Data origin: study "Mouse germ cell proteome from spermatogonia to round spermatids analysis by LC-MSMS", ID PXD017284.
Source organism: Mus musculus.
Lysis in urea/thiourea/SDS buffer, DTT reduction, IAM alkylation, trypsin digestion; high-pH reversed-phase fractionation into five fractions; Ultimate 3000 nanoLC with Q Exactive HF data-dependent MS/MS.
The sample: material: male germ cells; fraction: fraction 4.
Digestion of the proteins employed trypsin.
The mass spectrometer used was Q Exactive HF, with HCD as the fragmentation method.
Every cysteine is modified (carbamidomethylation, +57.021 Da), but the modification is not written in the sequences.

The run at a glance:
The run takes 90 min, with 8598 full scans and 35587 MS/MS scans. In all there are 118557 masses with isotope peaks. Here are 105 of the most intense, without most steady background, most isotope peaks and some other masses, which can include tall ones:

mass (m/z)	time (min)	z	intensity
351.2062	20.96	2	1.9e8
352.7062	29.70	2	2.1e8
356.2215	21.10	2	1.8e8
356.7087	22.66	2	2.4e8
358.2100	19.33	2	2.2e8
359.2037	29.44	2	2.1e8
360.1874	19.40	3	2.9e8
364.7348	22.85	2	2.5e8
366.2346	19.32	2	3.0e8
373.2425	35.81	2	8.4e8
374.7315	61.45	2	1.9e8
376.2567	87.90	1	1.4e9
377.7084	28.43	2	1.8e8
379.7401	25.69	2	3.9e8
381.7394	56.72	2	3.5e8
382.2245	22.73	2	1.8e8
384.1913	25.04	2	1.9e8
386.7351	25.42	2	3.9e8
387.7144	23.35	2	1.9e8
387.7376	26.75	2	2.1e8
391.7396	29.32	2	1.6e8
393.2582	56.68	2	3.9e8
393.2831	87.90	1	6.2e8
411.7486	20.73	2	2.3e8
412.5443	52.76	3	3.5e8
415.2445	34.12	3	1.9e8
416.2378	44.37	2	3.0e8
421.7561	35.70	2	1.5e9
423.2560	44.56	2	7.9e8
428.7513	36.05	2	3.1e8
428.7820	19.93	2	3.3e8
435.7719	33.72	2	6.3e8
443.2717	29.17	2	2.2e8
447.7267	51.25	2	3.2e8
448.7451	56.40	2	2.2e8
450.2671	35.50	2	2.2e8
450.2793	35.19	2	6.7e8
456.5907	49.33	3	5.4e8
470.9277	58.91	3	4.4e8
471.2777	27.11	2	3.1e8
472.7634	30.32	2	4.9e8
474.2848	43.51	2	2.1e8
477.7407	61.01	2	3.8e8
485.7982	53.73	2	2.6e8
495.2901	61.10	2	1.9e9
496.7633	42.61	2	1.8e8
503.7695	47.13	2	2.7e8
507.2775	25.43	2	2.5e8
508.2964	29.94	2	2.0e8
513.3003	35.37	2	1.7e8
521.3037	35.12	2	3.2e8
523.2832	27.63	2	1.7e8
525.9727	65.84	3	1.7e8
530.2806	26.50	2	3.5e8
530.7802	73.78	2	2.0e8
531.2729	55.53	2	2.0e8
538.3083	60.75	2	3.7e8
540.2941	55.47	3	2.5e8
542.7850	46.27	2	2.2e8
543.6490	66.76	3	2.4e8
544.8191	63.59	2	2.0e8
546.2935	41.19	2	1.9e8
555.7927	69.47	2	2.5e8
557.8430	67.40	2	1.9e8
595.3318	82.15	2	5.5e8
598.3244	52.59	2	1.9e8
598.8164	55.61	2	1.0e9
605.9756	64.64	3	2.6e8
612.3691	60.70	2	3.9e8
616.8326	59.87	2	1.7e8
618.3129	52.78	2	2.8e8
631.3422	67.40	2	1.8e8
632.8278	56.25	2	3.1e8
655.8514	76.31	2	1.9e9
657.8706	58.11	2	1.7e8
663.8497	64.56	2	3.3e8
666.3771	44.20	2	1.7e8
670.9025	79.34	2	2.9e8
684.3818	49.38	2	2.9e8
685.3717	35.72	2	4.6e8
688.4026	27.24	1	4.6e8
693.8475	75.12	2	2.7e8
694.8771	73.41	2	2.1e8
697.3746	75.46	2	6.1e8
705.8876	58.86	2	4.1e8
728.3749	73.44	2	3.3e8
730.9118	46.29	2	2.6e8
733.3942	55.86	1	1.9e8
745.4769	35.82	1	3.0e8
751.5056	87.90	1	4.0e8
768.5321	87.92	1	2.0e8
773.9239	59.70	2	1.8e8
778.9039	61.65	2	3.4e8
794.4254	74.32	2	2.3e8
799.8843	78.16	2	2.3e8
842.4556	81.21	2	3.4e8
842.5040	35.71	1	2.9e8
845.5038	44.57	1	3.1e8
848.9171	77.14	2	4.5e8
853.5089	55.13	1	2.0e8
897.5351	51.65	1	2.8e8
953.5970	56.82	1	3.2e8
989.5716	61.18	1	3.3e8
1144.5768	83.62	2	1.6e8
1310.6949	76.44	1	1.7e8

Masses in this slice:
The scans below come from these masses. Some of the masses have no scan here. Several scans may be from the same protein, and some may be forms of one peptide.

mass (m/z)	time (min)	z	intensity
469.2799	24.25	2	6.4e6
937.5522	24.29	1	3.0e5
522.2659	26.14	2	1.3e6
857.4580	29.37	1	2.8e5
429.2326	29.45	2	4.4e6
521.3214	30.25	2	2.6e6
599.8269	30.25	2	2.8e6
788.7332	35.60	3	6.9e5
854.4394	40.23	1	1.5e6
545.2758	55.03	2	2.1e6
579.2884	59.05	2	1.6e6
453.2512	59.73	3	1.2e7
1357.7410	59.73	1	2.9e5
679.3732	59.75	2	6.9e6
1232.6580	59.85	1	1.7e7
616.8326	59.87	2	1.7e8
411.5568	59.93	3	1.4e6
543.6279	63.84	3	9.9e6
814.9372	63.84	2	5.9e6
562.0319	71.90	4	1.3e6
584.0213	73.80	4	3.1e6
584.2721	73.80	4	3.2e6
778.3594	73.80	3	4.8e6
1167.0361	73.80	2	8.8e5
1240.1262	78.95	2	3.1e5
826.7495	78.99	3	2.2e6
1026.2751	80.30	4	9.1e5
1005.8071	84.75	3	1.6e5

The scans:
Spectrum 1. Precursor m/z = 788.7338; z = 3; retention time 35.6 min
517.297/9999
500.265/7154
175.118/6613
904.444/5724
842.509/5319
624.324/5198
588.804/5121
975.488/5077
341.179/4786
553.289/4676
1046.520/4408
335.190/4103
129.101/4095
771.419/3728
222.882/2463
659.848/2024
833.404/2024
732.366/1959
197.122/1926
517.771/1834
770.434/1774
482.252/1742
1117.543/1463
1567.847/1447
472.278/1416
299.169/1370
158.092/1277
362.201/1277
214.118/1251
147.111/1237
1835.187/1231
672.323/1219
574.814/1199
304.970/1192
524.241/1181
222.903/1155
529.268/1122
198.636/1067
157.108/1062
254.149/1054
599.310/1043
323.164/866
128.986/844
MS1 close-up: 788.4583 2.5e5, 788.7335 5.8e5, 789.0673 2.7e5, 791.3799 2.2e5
First choice: DKLAQQHAAAAAAAAAATNQQGSAK, 0.99
Protein: F-box-like/WD repeat-containing protein TBL1XR1 (Tbl1xr1, Q8BHJ5)
Matched peaks: 129.10 = y1-H2O, 147.11 = y1, 214.12 = internal AAA, 362.20 = y4, 482.25 = b9 2+, 517.77 = b10 2+, 553.29 = b11 2+, 588.80 = b12 2+, 624.32 = b13 2+, 659.85 = b14 2+, 732.37 = y7, 833.40 = y8, 904.44 = y9, 975.49 = y10, 1046.52 = y11, 1117.54 = y12

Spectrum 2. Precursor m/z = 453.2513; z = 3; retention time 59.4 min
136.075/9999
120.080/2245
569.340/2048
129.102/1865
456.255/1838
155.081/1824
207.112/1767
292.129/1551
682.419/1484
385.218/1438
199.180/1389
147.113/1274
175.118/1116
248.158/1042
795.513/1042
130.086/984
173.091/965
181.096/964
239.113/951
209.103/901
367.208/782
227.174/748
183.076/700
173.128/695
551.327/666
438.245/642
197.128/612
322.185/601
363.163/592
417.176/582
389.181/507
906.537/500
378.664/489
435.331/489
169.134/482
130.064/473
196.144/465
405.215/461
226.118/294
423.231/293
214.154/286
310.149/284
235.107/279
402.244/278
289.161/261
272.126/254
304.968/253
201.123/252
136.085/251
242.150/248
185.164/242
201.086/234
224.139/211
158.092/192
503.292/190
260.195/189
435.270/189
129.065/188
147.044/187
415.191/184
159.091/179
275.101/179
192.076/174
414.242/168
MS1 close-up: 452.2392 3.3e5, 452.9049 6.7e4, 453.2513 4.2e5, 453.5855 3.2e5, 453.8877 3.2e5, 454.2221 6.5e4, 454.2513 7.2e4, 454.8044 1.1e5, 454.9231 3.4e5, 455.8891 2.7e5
First choice: EAAYQLLLAHTK, 0.99
Protein: Testis expressed 13B (Tex13b, Q99MW5)
Matched peaks: 129.10 = y1-H2O, 130.09 = y1-NH3, 136.08 = imm Y, 147.11 = y1, 173.09 = a2, 183.08 = b2-H2O, 199.18 = internal LL-CO, 201.09 = b2, 207.11 = internal AY-CO, 209.10 = internal AH, 214.15 = internal QL-CO, 227.17 = internal LL, 235.11 = internal AY, 239.11 = internal HT, 242.15 = internal QL, 248.16 = y2, 272.13 = b3, 292.13 = internal YQ, 310.15 = internal AHT, 322.19 = internal LAH, 363.16 = internal AYQ, 367.21 = y3-H2O, 385.22 = y3, 405.22 = internal YQL, 417.18 = b4-H2O, 423.23 = internal LAHT, 435.27 = internal LLAH, 438.25 = y4-H2O, 456.26 = y4, 551.33 = y5-H2O, 569.34 = y5, 682.42 = y6, 795.51 = y7, 906.54 = y8-NH3

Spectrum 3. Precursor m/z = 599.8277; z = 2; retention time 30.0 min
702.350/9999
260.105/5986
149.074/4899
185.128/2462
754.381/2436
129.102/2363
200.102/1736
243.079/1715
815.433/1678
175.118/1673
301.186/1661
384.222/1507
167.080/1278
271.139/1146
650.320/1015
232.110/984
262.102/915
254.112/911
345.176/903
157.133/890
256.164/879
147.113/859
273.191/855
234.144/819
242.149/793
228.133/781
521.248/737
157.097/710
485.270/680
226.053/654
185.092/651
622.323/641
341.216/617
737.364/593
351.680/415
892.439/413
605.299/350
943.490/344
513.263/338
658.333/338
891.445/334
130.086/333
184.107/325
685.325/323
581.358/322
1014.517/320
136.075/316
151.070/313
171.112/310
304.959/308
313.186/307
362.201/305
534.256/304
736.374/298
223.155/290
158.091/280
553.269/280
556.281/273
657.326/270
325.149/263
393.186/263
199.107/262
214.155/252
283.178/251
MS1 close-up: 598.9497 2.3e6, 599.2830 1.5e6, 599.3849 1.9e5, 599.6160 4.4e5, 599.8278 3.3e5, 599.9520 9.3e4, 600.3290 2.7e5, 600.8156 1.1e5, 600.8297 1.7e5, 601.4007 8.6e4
First choice: LAAQLPASSQGR, 0.99
Protein: Protein lin-28 homolog B (Lin28b, Q45KJ6)
Matched peaks: 157.13 = a2, 158.09 = y1-NH3, 175.12 = y1, 185.13 = b2, 256.16 = b3, 271.14 = internal AAQ, 313.19 = internal AQL, 351.68 = y7 2+, 384.22 = b4, 534.26 = y5, 605.30 = y6, 685.33 = y7-NH3, 702.35 = y7, 815.43 = y8, 943.49 = y9
Probable second peptide in the scan: MQMPSSAGLHPTGHQSK (3+), giving 147.11 = y1, 234.14 = y2, 260.11 = b2, 362.20 = y3, 556.28 = y5, 657.33 = y6, 754.38 = y7, 891.45 = y8

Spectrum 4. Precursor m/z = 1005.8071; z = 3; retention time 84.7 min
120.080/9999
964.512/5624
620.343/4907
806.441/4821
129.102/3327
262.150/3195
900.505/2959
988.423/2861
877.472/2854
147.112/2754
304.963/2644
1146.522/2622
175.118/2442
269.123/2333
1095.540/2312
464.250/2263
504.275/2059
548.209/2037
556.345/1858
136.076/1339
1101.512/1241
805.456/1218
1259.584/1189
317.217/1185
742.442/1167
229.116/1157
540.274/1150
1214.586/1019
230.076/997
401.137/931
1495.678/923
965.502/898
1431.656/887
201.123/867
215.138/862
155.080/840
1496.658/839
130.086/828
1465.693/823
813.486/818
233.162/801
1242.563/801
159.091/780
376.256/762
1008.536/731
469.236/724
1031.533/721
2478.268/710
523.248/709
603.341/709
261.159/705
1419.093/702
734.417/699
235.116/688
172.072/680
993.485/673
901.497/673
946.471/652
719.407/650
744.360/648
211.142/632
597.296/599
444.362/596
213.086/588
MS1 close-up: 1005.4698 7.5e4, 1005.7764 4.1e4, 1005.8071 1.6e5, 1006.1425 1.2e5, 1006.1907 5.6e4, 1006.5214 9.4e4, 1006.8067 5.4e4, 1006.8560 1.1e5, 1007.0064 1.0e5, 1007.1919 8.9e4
First choice: ASPGNLSQFEDILFGNNDMSASVGVM[+15.9949]GIK as its M+1 isotope, 0.90
Protein: DNA mismatch repair protein Msh2 (Msh2, P43247)
Matched peaks: 120.08 = imm F, 129.10 = y1-H2O, 130.09 = y1-NH3, 147.11 = y1, 155.08 = internal PG, 172.07 = internal GN, 201.12 = internal LS, 229.12 = internal DI, 230.08 = internal ND, 233.16 = internal LF-CO, 261.16 = internal LF, 269.12 = internal PGN, 317.22 = y3, 401.14 = internal GNND, 464.25 = y4, 469.24 = internal PGNLS, 523.25 = b6-NH3, 540.27 = b6, 556.35 = y6-CH4SO, 597.30 = internal PGNLSQ, 620.34 = y6, 719.41 = y7, 742.44 = y8-CH4SO, 806.44 = y8, 877.47 = y9, 900.51 = y10-CH4SO, 964.51 = y10, 1095.54 = y11, 1242.56 = b12-NH3, 1259.58 = b12, 1495.68 = y15

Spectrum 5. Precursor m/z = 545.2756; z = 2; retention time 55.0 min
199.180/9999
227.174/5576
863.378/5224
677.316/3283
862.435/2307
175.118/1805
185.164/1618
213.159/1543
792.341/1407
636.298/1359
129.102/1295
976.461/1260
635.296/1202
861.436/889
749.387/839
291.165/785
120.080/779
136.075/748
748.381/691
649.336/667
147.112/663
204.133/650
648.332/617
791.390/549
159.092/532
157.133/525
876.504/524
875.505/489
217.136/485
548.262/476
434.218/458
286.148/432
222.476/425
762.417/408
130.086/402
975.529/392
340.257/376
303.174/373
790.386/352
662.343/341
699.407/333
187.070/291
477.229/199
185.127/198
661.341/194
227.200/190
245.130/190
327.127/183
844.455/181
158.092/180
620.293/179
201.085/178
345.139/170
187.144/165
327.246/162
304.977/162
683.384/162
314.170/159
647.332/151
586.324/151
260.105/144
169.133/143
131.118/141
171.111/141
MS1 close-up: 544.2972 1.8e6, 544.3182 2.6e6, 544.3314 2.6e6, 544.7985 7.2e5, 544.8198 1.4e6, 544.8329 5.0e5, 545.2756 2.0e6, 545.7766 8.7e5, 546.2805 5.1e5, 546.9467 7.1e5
First choice: ILADGWMQR, 0.99
Protein: ATR-interacting protein (Atrip, Q8BMG1)
Matched peaks: 157.13 = internal LA-CO, 158.09 = y1-NH3, 159.09 = imm W, 175.12 = y1, 185.13 = internal LA, 187.07 = internal AD, 199.18 = a2, 227.17 = b2, 260.11 = internal MQ, 286.15 = y2-NH3, 303.17 = y2, 434.22 = y3, 620.29 = y4, 677.32 = y5, 792.34 = y6, 863.38 = y7, 976.46 = y8

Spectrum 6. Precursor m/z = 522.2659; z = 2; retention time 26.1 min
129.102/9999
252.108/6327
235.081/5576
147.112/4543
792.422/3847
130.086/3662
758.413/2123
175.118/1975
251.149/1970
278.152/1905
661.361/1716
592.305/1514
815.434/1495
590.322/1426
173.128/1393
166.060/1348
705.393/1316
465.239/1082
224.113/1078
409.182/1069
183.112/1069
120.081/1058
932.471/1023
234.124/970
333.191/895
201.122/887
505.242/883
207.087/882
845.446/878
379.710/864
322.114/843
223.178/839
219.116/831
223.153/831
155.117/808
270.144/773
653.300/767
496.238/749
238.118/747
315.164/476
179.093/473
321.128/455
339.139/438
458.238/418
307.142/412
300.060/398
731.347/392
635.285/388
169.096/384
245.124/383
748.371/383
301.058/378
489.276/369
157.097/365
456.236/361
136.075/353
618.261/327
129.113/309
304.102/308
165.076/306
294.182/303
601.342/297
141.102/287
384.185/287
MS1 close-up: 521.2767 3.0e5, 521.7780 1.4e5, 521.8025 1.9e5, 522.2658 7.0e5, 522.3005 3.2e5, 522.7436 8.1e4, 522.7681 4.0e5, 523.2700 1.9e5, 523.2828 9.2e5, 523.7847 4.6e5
First choice: NHSLGGSLMK, 0.99
Protein: ATR-interacting protein (Atrip, Q8BMG1)
Matched peaks: 129.10 = y1-H2O, 130.09 = y1-NH3, 147.11 = y1, 173.13 = internal SL-CO, 183.11 = internal SL-H2O, 201.12 = internal SL, 224.11 = a2, 235.08 = b2-NH3, 252.11 = b2, 278.15 = y2, 315.16 = internal SLGG, 321.13 = b3-H2O, 322.11 = b3-NH3, 339.14 = b3, 456.24 = y9-H2O 2+, 465.24 = y9 2+, 592.31 = y6, 635.29 = b7-H2O, 653.30 = b7, 705.39 = y7, 748.37 = b8-H2O, 792.42 = y8

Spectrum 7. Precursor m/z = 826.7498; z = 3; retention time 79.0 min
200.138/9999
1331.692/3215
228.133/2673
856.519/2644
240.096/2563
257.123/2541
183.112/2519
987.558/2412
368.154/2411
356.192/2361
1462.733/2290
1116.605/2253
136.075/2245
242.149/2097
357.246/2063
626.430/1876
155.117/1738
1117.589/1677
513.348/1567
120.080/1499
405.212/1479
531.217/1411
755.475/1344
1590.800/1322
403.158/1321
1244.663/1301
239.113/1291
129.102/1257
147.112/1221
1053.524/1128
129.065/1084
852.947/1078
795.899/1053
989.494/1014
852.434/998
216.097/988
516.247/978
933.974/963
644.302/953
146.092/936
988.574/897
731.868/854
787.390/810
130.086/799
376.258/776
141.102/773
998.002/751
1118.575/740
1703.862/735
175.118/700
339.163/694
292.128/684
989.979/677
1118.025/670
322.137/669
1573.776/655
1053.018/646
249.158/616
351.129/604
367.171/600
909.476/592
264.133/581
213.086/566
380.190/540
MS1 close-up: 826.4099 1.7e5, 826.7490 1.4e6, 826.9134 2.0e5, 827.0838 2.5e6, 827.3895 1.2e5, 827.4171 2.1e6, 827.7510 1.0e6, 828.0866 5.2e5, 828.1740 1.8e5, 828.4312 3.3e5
First choice: NLQQQYLQMSQEMTELRPLK, 0.99
Protein: Golgb1 protein (Golgb1, B2RWW2)
Matched peaks: 129.10 = y1-H2O, 130.09 = y1-NH3, 136.08 = imm Y, 147.11 = y1, 200.14 = a2, 216.10 = internal SQ, 228.13 = b2, 242.15 = internal LQ, 257.12 = internal QQ, 264.13 = internal QY-CO, 292.13 = internal QY, 339.16 = b3-NH3, 356.19 = b3, 357.25 = y3, 405.21 = internal QYL, 513.35 = y4, 626.43 = y5, 731.87 = y12 2+, 755.48 = y6, 787.39 = y13-NH3 2+, 795.90 = y13 2+, 852.43 = y14 2+, 856.52 = y7, 933.97 = y15 2+, 987.56 = y8, 989.49 = y16-NH3 2+, 998.00 = y16 2+, 1053.02 = y17-H2O 2+, 1053.52 = y17-NH3 2+, 1116.61 = y9, 1244.66 = y10, 1331.69 = y11, 1462.73 = y12, 1573.78 = y13-NH3, 1590.80 = y13, 1703.86 = y14

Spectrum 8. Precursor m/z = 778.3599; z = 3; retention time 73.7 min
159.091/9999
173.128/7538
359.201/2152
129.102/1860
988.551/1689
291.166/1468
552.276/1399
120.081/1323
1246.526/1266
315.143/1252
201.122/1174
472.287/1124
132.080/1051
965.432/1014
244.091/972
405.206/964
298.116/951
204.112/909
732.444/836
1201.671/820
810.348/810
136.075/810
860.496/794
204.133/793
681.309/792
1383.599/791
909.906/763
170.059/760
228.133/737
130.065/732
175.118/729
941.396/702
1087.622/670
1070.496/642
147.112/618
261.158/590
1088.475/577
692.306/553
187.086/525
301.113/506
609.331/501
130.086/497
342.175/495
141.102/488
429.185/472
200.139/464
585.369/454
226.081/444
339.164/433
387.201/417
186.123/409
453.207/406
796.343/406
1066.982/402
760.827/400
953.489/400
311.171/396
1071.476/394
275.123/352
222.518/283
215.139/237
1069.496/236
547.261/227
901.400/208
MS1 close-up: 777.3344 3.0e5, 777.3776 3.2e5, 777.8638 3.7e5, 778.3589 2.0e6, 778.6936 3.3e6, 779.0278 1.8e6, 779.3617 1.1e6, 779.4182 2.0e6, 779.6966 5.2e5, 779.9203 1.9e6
First choice: SLWQNIAHHGTFMEEFNSGK, 0.99
Protein: Ubiquitin conjugation factor E4 B (Ube4b, Q9ES00)
Matched peaks: 120.08 = imm F, 129.10 = y1-H2O, 130.09 = y1-NH3, 147.11 = y1, 159.09 = imm W, 173.13 = a2, 186.12 = y2-H2O, 200.14 = internal NI-CO, 201.12 = b2, 204.13 = y2, 228.13 = internal NI, 275.12 = internal HH, 291.17 = y3, 315.14 = internal WQ, 359.20 = a3, 387.20 = b3, 405.21 = y4, 429.19 = internal WQN, 552.28 = y5, 681.31 = y6, 692.31 = y12 2+, 760.83 = y13 2+, 796.34 = y14 2+, 810.35 = y7, 901.40 = y16-NH3 2+, 909.91 = y16 2+, 941.40 = y8, 965.43 = y17-NH3 2+, 1066.98 = y18 2+, 1070.50 = b9-NH3, 1088.48 = y9, 1246.53 = y11, 1383.60 = y12

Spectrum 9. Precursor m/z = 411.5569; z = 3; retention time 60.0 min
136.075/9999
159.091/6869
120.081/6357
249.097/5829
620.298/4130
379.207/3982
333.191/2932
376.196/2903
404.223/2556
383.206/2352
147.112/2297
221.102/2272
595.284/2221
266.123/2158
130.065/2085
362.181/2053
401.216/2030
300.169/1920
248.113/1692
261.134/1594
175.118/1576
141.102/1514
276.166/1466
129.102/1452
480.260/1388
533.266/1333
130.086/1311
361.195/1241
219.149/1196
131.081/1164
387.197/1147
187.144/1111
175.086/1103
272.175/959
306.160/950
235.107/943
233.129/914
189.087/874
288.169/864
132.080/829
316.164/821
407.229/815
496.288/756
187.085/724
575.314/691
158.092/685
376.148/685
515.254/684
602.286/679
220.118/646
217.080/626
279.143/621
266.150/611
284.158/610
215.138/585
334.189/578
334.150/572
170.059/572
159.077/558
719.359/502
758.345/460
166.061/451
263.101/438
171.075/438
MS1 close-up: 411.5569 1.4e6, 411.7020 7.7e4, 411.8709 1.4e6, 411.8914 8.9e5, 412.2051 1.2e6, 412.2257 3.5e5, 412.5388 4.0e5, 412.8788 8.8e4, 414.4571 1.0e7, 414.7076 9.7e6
First choice: LWTLVSEQTR, 0.99
Protein: Large ribosomal subunit protein uL15 (Rpl27a, P14115)
Matched peaks: 158.09 = y1-NH3, 159.09 = imm W, 175.12 = y1, 272.18 = a2, 276.17 = y2, 300.17 = b2, 383.21 = b3-H2O, 387.20 = y3-NH3, 401.22 = b3, 404.22 = y3, 496.29 = b4-H2O, 515.25 = y4-H2O, 533.27 = y4, 602.29 = y5-H2O, 620.30 = y5, 719.36 = y6
Probable second peptide in the scan: QHIPYDFWK (3+), giving 147.11 = y1, 266.12 = b2, 333.19 = y2, 379.21 = b3, 480.26 = y3, 595.28 = y4, 758.35 = y5

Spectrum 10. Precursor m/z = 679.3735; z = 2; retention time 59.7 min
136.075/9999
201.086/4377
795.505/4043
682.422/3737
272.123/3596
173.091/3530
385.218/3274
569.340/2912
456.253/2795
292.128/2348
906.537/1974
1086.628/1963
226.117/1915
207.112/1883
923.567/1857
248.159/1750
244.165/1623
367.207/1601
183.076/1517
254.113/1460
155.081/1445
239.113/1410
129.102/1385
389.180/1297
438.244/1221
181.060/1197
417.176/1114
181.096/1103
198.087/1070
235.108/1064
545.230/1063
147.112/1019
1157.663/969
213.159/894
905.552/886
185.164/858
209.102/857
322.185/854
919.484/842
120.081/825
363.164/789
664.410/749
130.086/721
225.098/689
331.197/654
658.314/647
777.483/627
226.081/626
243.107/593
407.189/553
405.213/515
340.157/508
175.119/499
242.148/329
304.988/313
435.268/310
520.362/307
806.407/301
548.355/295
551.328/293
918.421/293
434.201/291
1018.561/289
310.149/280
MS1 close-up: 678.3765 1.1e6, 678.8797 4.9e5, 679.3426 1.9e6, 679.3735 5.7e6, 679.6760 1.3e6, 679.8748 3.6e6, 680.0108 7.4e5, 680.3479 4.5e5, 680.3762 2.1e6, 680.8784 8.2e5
The same neutral mass as scan 2, at another charge and at about the same time. Recurring here: that scan's b3, y1, y2, y3, y4, y5, y6 and y7.
First choice: EAAYQLLLAHTK, 0.99
Protein: Testis expressed 13B (Tex13b, Q99MW5)
Matched peaks: 129.10 = y1-H2O, 130.09 = y1-NH3, 136.08 = imm Y, 147.11 = y1, 173.09 = a2, 183.08 = b2-H2O, 201.09 = b2, 207.11 = internal AY-CO, 209.10 = internal AH, 235.11 = internal AY, 239.11 = internal HT, 242.15 = internal QL, 248.16 = y2, 254.11 = b3-H2O, 272.12 = b3, 292.13 = internal YQ, 310.15 = internal AHT, 322.19 = internal LAH, 363.16 = internal AYQ, 367.21 = y3-H2O, 385.22 = y3, 405.21 = internal YQL, 417.18 = b4-H2O, 434.20 = internal AAYQ, 435.27 = internal LLAH, 438.24 = y4-H2O, 456.25 = y4, 545.23 = b5-H2O, 551.33 = y5-H2O, 569.34 = y5, 658.31 = b6-H2O, 664.41 = y6-H2O, 682.42 = y6, 795.51 = y7, 905.55 = y8-H2O, 906.54 = y8-NH3, 923.57 = y8, 1086.63 = y9, 1157.66 = y10

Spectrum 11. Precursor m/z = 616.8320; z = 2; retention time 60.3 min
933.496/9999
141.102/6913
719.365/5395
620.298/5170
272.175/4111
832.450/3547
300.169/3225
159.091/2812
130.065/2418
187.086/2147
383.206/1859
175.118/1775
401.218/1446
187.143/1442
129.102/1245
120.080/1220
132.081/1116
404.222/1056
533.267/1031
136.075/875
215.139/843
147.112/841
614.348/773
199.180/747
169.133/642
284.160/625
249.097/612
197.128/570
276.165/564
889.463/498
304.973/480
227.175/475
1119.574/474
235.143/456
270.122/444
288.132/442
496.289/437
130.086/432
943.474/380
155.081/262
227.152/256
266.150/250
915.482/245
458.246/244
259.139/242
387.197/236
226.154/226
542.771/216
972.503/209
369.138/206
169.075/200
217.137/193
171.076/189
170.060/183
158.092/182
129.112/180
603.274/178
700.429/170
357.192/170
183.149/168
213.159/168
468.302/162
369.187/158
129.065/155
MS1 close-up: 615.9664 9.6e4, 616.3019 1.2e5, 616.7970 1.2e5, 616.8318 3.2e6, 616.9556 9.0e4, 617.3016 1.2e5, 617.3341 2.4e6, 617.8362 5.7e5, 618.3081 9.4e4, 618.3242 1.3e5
The same neutral mass as scan 9, at another charge and at about the same time. Shared peaks include scan 9's b2, b3, y1, y2, y3, y4, y5 and y6.
First choice: LWTLVSEQTR, 0.99
Protein: Large ribosomal subunit protein uL15 (Rpl27a, P14115)
Matched peaks: 129.11 = imm R, 158.09 = y1-NH3, 159.09 = imm W, 175.12 = y1, 187.14 = internal TL-CO, 197.13 = internal TL-H2O, 213.16 = internal LV, 215.14 = internal TL, 259.14 = y2-NH3, 270.12 = internal WT-H2O, 272.18 = a2, 276.17 = y2, 288.13 = internal WT, 300.17 = b2, 383.21 = b3-H2O, 387.20 = y3-NH3, 401.22 = b3, 404.22 = y3, 458.25 = y8-H2O 2+, 496.29 = b4-H2O, 533.27 = y4, 603.27 = y5-NH3, 620.30 = y5, 719.37 = y6, 832.45 = y7, 915.48 = y8-H2O, 933.50 = y8, 1119.57 = y9

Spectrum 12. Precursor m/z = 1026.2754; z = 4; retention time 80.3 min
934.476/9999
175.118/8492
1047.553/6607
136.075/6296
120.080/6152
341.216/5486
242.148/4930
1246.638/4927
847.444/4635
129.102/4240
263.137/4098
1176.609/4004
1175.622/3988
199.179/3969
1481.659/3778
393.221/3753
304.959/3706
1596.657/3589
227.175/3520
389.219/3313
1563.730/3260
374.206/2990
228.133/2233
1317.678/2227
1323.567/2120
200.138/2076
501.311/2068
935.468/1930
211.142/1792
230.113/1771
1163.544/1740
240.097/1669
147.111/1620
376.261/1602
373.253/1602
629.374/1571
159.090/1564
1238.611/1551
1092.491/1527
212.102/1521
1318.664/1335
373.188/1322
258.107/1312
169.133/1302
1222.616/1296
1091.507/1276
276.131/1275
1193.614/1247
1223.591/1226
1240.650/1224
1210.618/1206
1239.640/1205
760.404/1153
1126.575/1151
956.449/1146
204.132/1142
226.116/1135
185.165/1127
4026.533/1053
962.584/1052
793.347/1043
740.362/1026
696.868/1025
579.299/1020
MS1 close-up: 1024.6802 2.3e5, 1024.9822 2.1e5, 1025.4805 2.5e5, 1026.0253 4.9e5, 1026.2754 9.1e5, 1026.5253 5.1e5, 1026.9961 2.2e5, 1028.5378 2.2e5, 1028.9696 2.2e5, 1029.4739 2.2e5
First choice: QQLQEKEELISTLQTQLSQTQAEQAAQLSSMQQVVR as its M+2 isotope, 0.85
Protein: Golgb1 protein (Golgb1, B2RWW2)
Matched peaks: 175.12 = y1, 240.10 = b2-NH3, 373.25 = y3, 501.31 = y4, 579.30 = y10-H2O 2+, 629.37 = y5, 760.40 = y6, 847.44 = y7, 934.48 = y8, 1047.55 = y9, 1126.58 = b9, 1175.62 = y10, 1222.62 = b10-NH3, 1239.64 = b10, 1240.65 = b10 isotope, 1246.64 = y11, 1317.68 = y12

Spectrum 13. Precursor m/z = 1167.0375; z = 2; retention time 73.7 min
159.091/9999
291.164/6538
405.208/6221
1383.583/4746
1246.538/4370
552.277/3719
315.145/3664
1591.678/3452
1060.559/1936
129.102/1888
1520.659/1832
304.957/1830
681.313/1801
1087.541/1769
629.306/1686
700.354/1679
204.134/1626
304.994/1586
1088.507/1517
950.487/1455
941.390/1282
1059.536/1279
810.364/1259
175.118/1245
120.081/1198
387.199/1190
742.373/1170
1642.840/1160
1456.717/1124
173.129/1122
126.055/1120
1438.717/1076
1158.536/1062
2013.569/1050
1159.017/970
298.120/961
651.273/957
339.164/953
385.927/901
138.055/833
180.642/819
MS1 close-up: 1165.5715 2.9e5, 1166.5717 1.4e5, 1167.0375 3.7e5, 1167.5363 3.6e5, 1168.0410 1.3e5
The same neutral mass as scan 8, at another charge and at about the same time. The peaks in common include that scan's y3, y4, y5, y6, y7, y8, y11 and y12.
First choice: SLWQNIAHHGTFMEEFNSGK, 0.99
Protein: Ubiquitin conjugation factor E4 B (Ube4b, Q9ES00)
Matched peaks: 120.08 = imm F, 129.10 = y1-H2O, 159.09 = imm W, 173.13 = a2, 204.13 = y2, 291.16 = y3, 315.15 = internal WQ, 387.20 = b3, 405.21 = y4, 552.28 = y5, 629.31 = b5, 681.31 = y6, 810.36 = y7, 941.39 = y8, 950.49 = b8, 1087.54 = b9, 1158.54 = precursor-NH3 2+, 1246.54 = y11, 1383.58 = y12, 1520.66 = y13, 1591.68 = y14

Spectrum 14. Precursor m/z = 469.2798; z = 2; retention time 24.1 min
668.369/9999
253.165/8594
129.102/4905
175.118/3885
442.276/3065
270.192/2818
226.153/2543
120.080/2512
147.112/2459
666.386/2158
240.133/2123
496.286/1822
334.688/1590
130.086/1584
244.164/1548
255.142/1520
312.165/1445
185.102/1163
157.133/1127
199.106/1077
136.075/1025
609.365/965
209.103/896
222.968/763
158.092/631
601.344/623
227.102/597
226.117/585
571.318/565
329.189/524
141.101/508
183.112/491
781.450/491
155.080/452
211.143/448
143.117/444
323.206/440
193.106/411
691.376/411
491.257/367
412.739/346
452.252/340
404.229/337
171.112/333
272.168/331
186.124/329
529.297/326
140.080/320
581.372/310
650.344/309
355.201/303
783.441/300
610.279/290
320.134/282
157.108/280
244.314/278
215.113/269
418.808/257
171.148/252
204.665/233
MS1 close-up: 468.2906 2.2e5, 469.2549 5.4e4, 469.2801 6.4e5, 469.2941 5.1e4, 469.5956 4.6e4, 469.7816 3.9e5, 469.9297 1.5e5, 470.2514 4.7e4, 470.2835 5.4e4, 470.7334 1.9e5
First choice: LRPELGPR, 0.99
Protein: Ubiquitin conjugation factor E4 B (Ube4b, Q9ES00)
Matched peaks: 143.12 = internal LG-CO, 155.08 = internal GP, 157.11 = y1-H2O, 158.09 = y1-NH3, 171.11 = internal LG, 175.12 = y1, 199.11 = internal PE-CO, 227.10 = internal PE, 240.13 = b4-NH3 2+, 253.17 = b2-NH3, 255.14 = y2-NH3, 270.19 = b2, 272.17 = y2, 312.17 = y3-NH3, 329.19 = y3, 334.69 = y6 2+, 404.23 = y7-NH3 2+, 412.74 = y7 2+, 442.28 = y4, 496.29 = b4, 571.32 = y5, 581.37 = a5, 609.37 = b5, 666.39 = b6, 668.37 = y6

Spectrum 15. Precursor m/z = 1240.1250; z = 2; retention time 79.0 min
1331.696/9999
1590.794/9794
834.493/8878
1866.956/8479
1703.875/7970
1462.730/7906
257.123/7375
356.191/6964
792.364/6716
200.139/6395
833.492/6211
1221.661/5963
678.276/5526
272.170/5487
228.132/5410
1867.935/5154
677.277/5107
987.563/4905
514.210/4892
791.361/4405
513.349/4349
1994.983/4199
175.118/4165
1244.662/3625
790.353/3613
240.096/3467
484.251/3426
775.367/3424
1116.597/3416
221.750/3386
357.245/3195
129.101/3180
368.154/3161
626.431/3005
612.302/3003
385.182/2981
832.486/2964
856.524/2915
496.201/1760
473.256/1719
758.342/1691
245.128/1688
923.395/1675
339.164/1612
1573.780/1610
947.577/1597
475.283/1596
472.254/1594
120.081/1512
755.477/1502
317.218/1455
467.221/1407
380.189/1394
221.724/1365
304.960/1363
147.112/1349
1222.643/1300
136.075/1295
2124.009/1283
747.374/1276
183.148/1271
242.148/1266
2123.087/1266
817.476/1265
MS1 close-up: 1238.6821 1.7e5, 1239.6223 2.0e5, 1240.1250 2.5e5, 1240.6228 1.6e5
First choice: NLQQQYLQMSQEMTELRPLK as its M+1 isotope, 0.99
Protein: Golgb1 protein (Golgb1, B2RWW2)
Matched peaks: 129.10 = y1-H2O, 136.08 = imm Y, 147.11 = y1, 200.14 = a2, 228.13 = b2, 242.15 = internal LQ, 257.12 = internal QQ, 339.16 = b3-NH3, 356.19 = b3, 357.25 = y3, 385.18 = internal QQQ, 467.22 = b4-NH3, 484.25 = b4, 513.35 = y4, 612.30 = b5, 626.43 = y5, 747.37 = a6, 755.48 = y6, 758.34 = b6-NH3, 775.37 = b6, 856.52 = y7, 987.56 = y8, 1116.60 = y9, 1244.66 = y10, 1331.70 = y11, 1462.73 = y12, 1573.78 = y13-NH3, 1590.79 = y13, 1703.88 = y14, 1866.96 = y15, 1994.98 = y16

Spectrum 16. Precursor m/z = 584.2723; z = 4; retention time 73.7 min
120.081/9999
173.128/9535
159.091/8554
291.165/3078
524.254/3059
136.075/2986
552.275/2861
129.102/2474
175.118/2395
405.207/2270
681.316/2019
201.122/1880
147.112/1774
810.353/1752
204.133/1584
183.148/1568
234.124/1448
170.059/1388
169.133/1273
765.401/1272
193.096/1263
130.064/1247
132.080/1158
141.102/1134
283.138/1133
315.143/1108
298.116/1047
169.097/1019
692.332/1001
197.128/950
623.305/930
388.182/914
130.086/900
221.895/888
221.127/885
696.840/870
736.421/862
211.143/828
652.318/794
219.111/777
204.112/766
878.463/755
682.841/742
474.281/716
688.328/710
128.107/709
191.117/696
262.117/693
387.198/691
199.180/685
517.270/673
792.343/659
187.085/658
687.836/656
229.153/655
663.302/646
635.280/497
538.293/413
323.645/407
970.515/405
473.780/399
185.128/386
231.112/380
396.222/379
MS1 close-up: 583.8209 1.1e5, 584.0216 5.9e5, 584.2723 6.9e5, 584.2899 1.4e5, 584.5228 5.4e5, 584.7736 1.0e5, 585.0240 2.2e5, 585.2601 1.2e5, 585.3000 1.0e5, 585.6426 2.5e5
First choice: SLWQNIAHHGTFMEEFNSGK as its M+1 isotope, 0.99
Protein: Ubiquitin conjugation factor E4 B (Ube4b, Q9ES00)
Matched peaks: 120.08 = imm F, 129.10 = y1-H2O, 130.09 = y1-NH3, 147.11 = y1, 159.09 = imm W, 173.13 = a2, 185.13 = internal IA, 201.12 = b2, 204.13 = y2, 234.12 = internal FN-CO, 262.12 = internal FN, 291.17 = y3, 315.14 = internal WQ, 387.20 = b3, 388.18 = y4-NH3, 405.21 = y4, 552.28 = y5, 623.31 = b11 2+, 663.30 = y6-H2O, 681.32 = y6, 687.84 = b12-H2O 2+, 688.33 = b12-NH3 2+, 696.84 = b12 2+, 792.34 = y7-H2O, 810.35 = y7

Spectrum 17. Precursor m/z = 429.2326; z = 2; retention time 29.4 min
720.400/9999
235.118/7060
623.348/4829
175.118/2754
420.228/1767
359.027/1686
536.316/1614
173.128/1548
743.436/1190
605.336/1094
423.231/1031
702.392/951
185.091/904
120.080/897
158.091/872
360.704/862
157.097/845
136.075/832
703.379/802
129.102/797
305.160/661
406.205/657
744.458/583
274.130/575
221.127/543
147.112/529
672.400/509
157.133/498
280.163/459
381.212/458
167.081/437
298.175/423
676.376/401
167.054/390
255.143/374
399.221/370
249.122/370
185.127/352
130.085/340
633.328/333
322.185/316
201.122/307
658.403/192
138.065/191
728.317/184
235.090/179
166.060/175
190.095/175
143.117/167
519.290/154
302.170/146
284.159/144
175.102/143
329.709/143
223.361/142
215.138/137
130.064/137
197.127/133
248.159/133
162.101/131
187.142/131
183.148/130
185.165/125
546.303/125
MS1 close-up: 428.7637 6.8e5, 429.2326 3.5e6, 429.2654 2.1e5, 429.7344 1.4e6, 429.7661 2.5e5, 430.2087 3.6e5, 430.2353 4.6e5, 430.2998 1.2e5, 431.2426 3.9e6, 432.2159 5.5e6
First choice: HPSLTFR, 0.99
Protein: F-box only protein 21 (Fbxo21, Q8VDH1)
Matched peaks: 120.08 = imm F, 157.10 = internal PS-CO, 158.09 = y1-NH3, 167.08 = internal PS-H2O, 173.13 = internal SL-CO, 175.12 = y1, 185.09 = internal PS, 187.14 = internal LT-CO, 197.13 = internal LT-H2O, 201.12 = internal SL, 215.14 = internal LT, 221.13 = internal TF-CO, 235.12 = b2, 249.12 = internal TF, 280.16 = internal PSL-H2O, 284.16 = internal SLT-H2O, 298.18 = internal PSL, 302.17 = internal SLT, 305.16 = y2-NH3, 322.19 = y2, 360.70 = y6 2+, 399.22 = internal PSLT, 406.21 = y3-NH3, 420.23 = precursor-H2O 2+, 423.23 = y3, 519.29 = y4-NH3, 536.32 = y4, 605.34 = y5-H2O, 623.35 = y5, 702.39 = y6-H2O, 703.38 = y6-NH3, 720.40 = y6

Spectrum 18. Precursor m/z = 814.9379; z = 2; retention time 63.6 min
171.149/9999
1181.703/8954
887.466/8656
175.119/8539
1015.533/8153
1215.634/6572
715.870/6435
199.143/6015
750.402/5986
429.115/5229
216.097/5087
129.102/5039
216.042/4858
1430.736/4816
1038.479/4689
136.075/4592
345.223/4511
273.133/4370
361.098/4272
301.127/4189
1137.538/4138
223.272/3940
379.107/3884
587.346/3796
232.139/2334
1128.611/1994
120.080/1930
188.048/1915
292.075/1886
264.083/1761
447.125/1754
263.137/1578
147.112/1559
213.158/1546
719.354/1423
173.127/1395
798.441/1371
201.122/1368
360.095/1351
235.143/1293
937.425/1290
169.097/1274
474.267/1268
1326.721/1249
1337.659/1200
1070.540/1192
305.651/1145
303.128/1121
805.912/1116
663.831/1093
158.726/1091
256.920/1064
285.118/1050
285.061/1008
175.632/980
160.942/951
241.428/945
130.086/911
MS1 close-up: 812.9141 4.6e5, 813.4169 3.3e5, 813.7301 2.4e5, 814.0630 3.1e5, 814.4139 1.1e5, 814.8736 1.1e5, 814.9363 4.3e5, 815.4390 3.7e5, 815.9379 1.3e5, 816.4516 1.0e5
First choice: VVSQSLQHYLELGR, 0.99
Protein: Ubiquitin conjugation factor E4 B (Ube4b, Q9ES00)
Matched peaks: 136.08 = imm Y, 171.15 = a2, 173.13 = internal SL-CO, 175.12 = y1, 199.14 = b2, 201.12 = internal SL, 216.10 = internal SQ, 232.14 = y2, 273.13 = internal HY-CO, 285.12 = internal SQS-H2O, 301.13 = internal HY, 303.13 = internal SQS, 345.22 = y3, 474.27 = y4, 587.35 = y5, 663.83 = y11-NH3 2+, 715.87 = y12 2+, 750.40 = y6, 887.47 = y7, 1015.53 = y8, 1128.61 = y9, 1215.63 = y10, 1430.74 = y12

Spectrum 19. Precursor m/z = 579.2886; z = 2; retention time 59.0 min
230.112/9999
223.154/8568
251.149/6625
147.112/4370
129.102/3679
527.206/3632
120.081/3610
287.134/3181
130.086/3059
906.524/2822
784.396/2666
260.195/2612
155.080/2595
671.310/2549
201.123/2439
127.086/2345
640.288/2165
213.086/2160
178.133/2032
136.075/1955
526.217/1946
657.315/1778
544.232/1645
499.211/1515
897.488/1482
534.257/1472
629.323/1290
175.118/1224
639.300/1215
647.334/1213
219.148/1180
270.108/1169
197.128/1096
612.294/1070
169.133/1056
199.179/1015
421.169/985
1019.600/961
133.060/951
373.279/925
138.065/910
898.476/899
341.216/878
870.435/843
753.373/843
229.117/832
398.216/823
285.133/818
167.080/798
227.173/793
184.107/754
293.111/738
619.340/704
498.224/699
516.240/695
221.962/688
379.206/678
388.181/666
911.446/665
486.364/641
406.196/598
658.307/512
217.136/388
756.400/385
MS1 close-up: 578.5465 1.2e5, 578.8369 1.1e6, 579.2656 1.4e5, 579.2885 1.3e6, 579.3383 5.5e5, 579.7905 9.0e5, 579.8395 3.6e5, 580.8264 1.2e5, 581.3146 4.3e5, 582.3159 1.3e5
First choice: QMFHIITGPN, 0.99
Protein: DNA mismatch repair protein Msh2 (Msh2, P43247)
Matched peaks: 120.08 = imm F, 133.06 = y1, 213.09 = y2-NH3, 230.11 = y2, 270.11 = y3-NH3, 287.13 = y3, 388.18 = y4, 398.22 = internal FHI, 516.24 = a4, 526.22 = b4-H2O, 527.21 = b4-NH3, 544.23 = b4, 629.32 = a5, 639.30 = b5-H2O, 640.29 = b5-NH3, 657.32 = b5, 753.37 = b6-NH3, 898.48 = y8, 911.45 = b8-NH3

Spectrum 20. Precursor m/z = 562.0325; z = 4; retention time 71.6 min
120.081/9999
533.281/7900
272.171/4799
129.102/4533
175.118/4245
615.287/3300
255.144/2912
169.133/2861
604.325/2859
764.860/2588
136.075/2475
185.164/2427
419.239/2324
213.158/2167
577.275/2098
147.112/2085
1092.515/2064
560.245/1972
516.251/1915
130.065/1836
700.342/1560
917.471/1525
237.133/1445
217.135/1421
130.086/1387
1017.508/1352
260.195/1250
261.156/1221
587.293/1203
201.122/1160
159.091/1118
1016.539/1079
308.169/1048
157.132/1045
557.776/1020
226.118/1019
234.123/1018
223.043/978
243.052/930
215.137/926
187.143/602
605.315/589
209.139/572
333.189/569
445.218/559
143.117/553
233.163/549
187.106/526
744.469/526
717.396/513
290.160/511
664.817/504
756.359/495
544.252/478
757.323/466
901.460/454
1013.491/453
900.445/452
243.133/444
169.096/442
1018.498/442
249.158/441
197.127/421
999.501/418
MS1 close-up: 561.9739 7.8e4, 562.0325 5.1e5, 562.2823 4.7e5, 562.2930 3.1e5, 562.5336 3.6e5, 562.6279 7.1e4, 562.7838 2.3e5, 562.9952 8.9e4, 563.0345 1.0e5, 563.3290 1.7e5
First choice: KGVCDQSFGIHVAELANFPR, 0.99
Protein: DNA mismatch repair protein Msh2 (Msh2, P43247)
Matched peaks: 120.08 = imm F, 169.10 = b2-NH3, 175.12 = y1, 209.14 = internal HV-CO, 215.14 = internal EL-CO, 237.13 = internal HV, 243.13 = internal EL, 255.14 = y2-NH3, 272.17 = y2, 308.17 = internal GIH, 419.24 = y3, 445.22 = b4, 516.25 = y4-NH3, 533.28 = y4, 557.78 = precursor-NH3 4+, 560.25 = b5, 587.29 = y5-NH3, 604.33 = y5, 615.29 = b11 2+, 664.82 = b12 2+, 700.34 = b13 2+, 717.40 = y6, 756.36 = b14-NH3 2+, 757.32 = b7-H2O, 764.86 = b14 2+, 900.45 = y8-NH3, 917.47 = y8, 999.50 = y9-NH3, 1016.54 = y9, 1092.52 = b10

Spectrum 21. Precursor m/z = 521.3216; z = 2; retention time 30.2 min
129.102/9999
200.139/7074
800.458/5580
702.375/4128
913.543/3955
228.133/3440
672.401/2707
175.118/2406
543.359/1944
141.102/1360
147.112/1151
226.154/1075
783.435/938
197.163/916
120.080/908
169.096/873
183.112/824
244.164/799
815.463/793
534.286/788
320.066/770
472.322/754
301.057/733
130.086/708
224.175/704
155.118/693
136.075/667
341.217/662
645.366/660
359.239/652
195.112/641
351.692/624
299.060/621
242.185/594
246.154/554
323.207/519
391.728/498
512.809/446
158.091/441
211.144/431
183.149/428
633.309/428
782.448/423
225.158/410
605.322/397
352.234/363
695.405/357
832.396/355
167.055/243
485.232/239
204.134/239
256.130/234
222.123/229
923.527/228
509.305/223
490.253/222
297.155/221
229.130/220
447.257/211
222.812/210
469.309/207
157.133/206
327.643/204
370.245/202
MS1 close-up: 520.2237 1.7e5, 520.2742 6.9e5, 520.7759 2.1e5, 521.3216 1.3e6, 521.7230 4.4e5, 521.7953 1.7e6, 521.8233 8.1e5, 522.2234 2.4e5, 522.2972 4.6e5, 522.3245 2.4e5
First choice: KLQEALIAR, 0.99
Protein: Golgb1 protein (Golgb1, B2RWW2)
Matched peaks: 158.09 = y1-NH3, 175.12 = y1, 224.18 = b2-H2O, 225.16 = b2-NH3, 229.13 = y2-NH3, 242.19 = b2, 246.15 = y2, 352.23 = b3-H2O, 359.24 = y3, 370.25 = b3, 391.73 = y7-H2O 2+, 472.32 = y4, 512.81 = precursor-NH3 2+, 543.36 = y5, 672.40 = y6, 782.45 = y7-H2O, 783.44 = y7-NH3, 800.46 = y7, 913.54 = y8

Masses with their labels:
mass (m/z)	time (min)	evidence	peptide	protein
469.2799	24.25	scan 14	LRPELGPR	Ube4b
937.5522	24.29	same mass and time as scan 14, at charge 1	LRPELGPR	Ube4b
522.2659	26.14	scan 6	NHSLGGSLMK	Atrip
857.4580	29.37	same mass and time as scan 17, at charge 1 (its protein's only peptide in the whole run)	HPSLTFR	Fbxo21 (rests on one peptide)
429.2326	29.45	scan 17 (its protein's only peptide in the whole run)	HPSLTFR	Fbxo21 (rests on one peptide)
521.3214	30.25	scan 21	KLQEALIAR	Golgb1
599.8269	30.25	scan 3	LAAQLPASSQGR	Lin28b
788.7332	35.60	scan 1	DKLAQQHAAAAAAAAAATNQQGSAK	Tbl1xr1
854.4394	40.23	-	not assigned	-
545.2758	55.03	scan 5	ILADGWMQR	Atrip
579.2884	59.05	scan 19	QMFHIITGPN	Msh2
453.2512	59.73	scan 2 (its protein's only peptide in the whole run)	EAAYQLLLAHTK	Tex13b (rests on one peptide)
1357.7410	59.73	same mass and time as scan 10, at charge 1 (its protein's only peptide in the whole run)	EAAYQLLLAHTK	Tex13b (rests on one peptide)
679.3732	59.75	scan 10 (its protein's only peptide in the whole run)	EAAYQLLLAHTK	Tex13b (rests on one peptide)
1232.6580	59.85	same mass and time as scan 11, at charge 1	LWTLVSEQTR	Rpl27a
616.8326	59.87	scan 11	LWTLVSEQTR	Rpl27a
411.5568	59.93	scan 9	LWTLVSEQTR	Rpl27a
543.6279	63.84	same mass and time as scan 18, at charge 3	VVSQSLQHYLELGR	Ube4b
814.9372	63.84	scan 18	VVSQSLQHYLELGR	Ube4b
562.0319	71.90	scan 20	KGVCDQSFGIHVAELANFPR	Msh2
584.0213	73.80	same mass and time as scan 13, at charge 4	SLWQNIAHHGTFMEEFNSGK	Ube4b
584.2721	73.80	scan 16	SLWQNIAHHGTFMEEFNSGK as its M+1 isotope	Ube4b
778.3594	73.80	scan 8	SLWQNIAHHGTFMEEFNSGK	Ube4b
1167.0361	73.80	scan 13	SLWQNIAHHGTFMEEFNSGK	Ube4b
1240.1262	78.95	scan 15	NLQQQYLQMSQEMTELRPLK as its M+1 isotope	Golgb1
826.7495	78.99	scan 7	NLQQQYLQMSQEMTELRPLK	Golgb1
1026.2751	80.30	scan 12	QQLQEKEELISTLQTQLSQTQAEQAAQLSSMQQVVR as its M+2 isotope	Golgb1
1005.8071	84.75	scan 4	ASPGNLSQFEDILFGNNDMSASVGVM[+15.9949]GIK as its M+1 isotope	Msh2

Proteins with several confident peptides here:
- Scans 4, 19 and 20: 3 peptides of DNA mismatch repair protein Msh2 (Msh2, P43247). These scans cover residues 123-151, 662-671 and 819-838 of its 935 residues.
- Scans 5 and 6: 2 peptides of ATR-interacting protein (Atrip, Q8BMG1). These scans cover residues 282-291 and 298-306 of its 785 residues.
- Scans 7, 12, 15 and 21: 3 peptides of Golgb1 protein (Golgb1, B2RWW2). These scans cover residues 193-228, 1173-1181 and 2879-2898 of its 3238 residues.
- Scans 8, 13, 14, 16 and 18: 3 peptides of Ubiquitin conjugation factor E4 B (Ube4b, Q9ES00). These scans cover residues 495-508, 873-892 and 980-987 of its 1173 residues.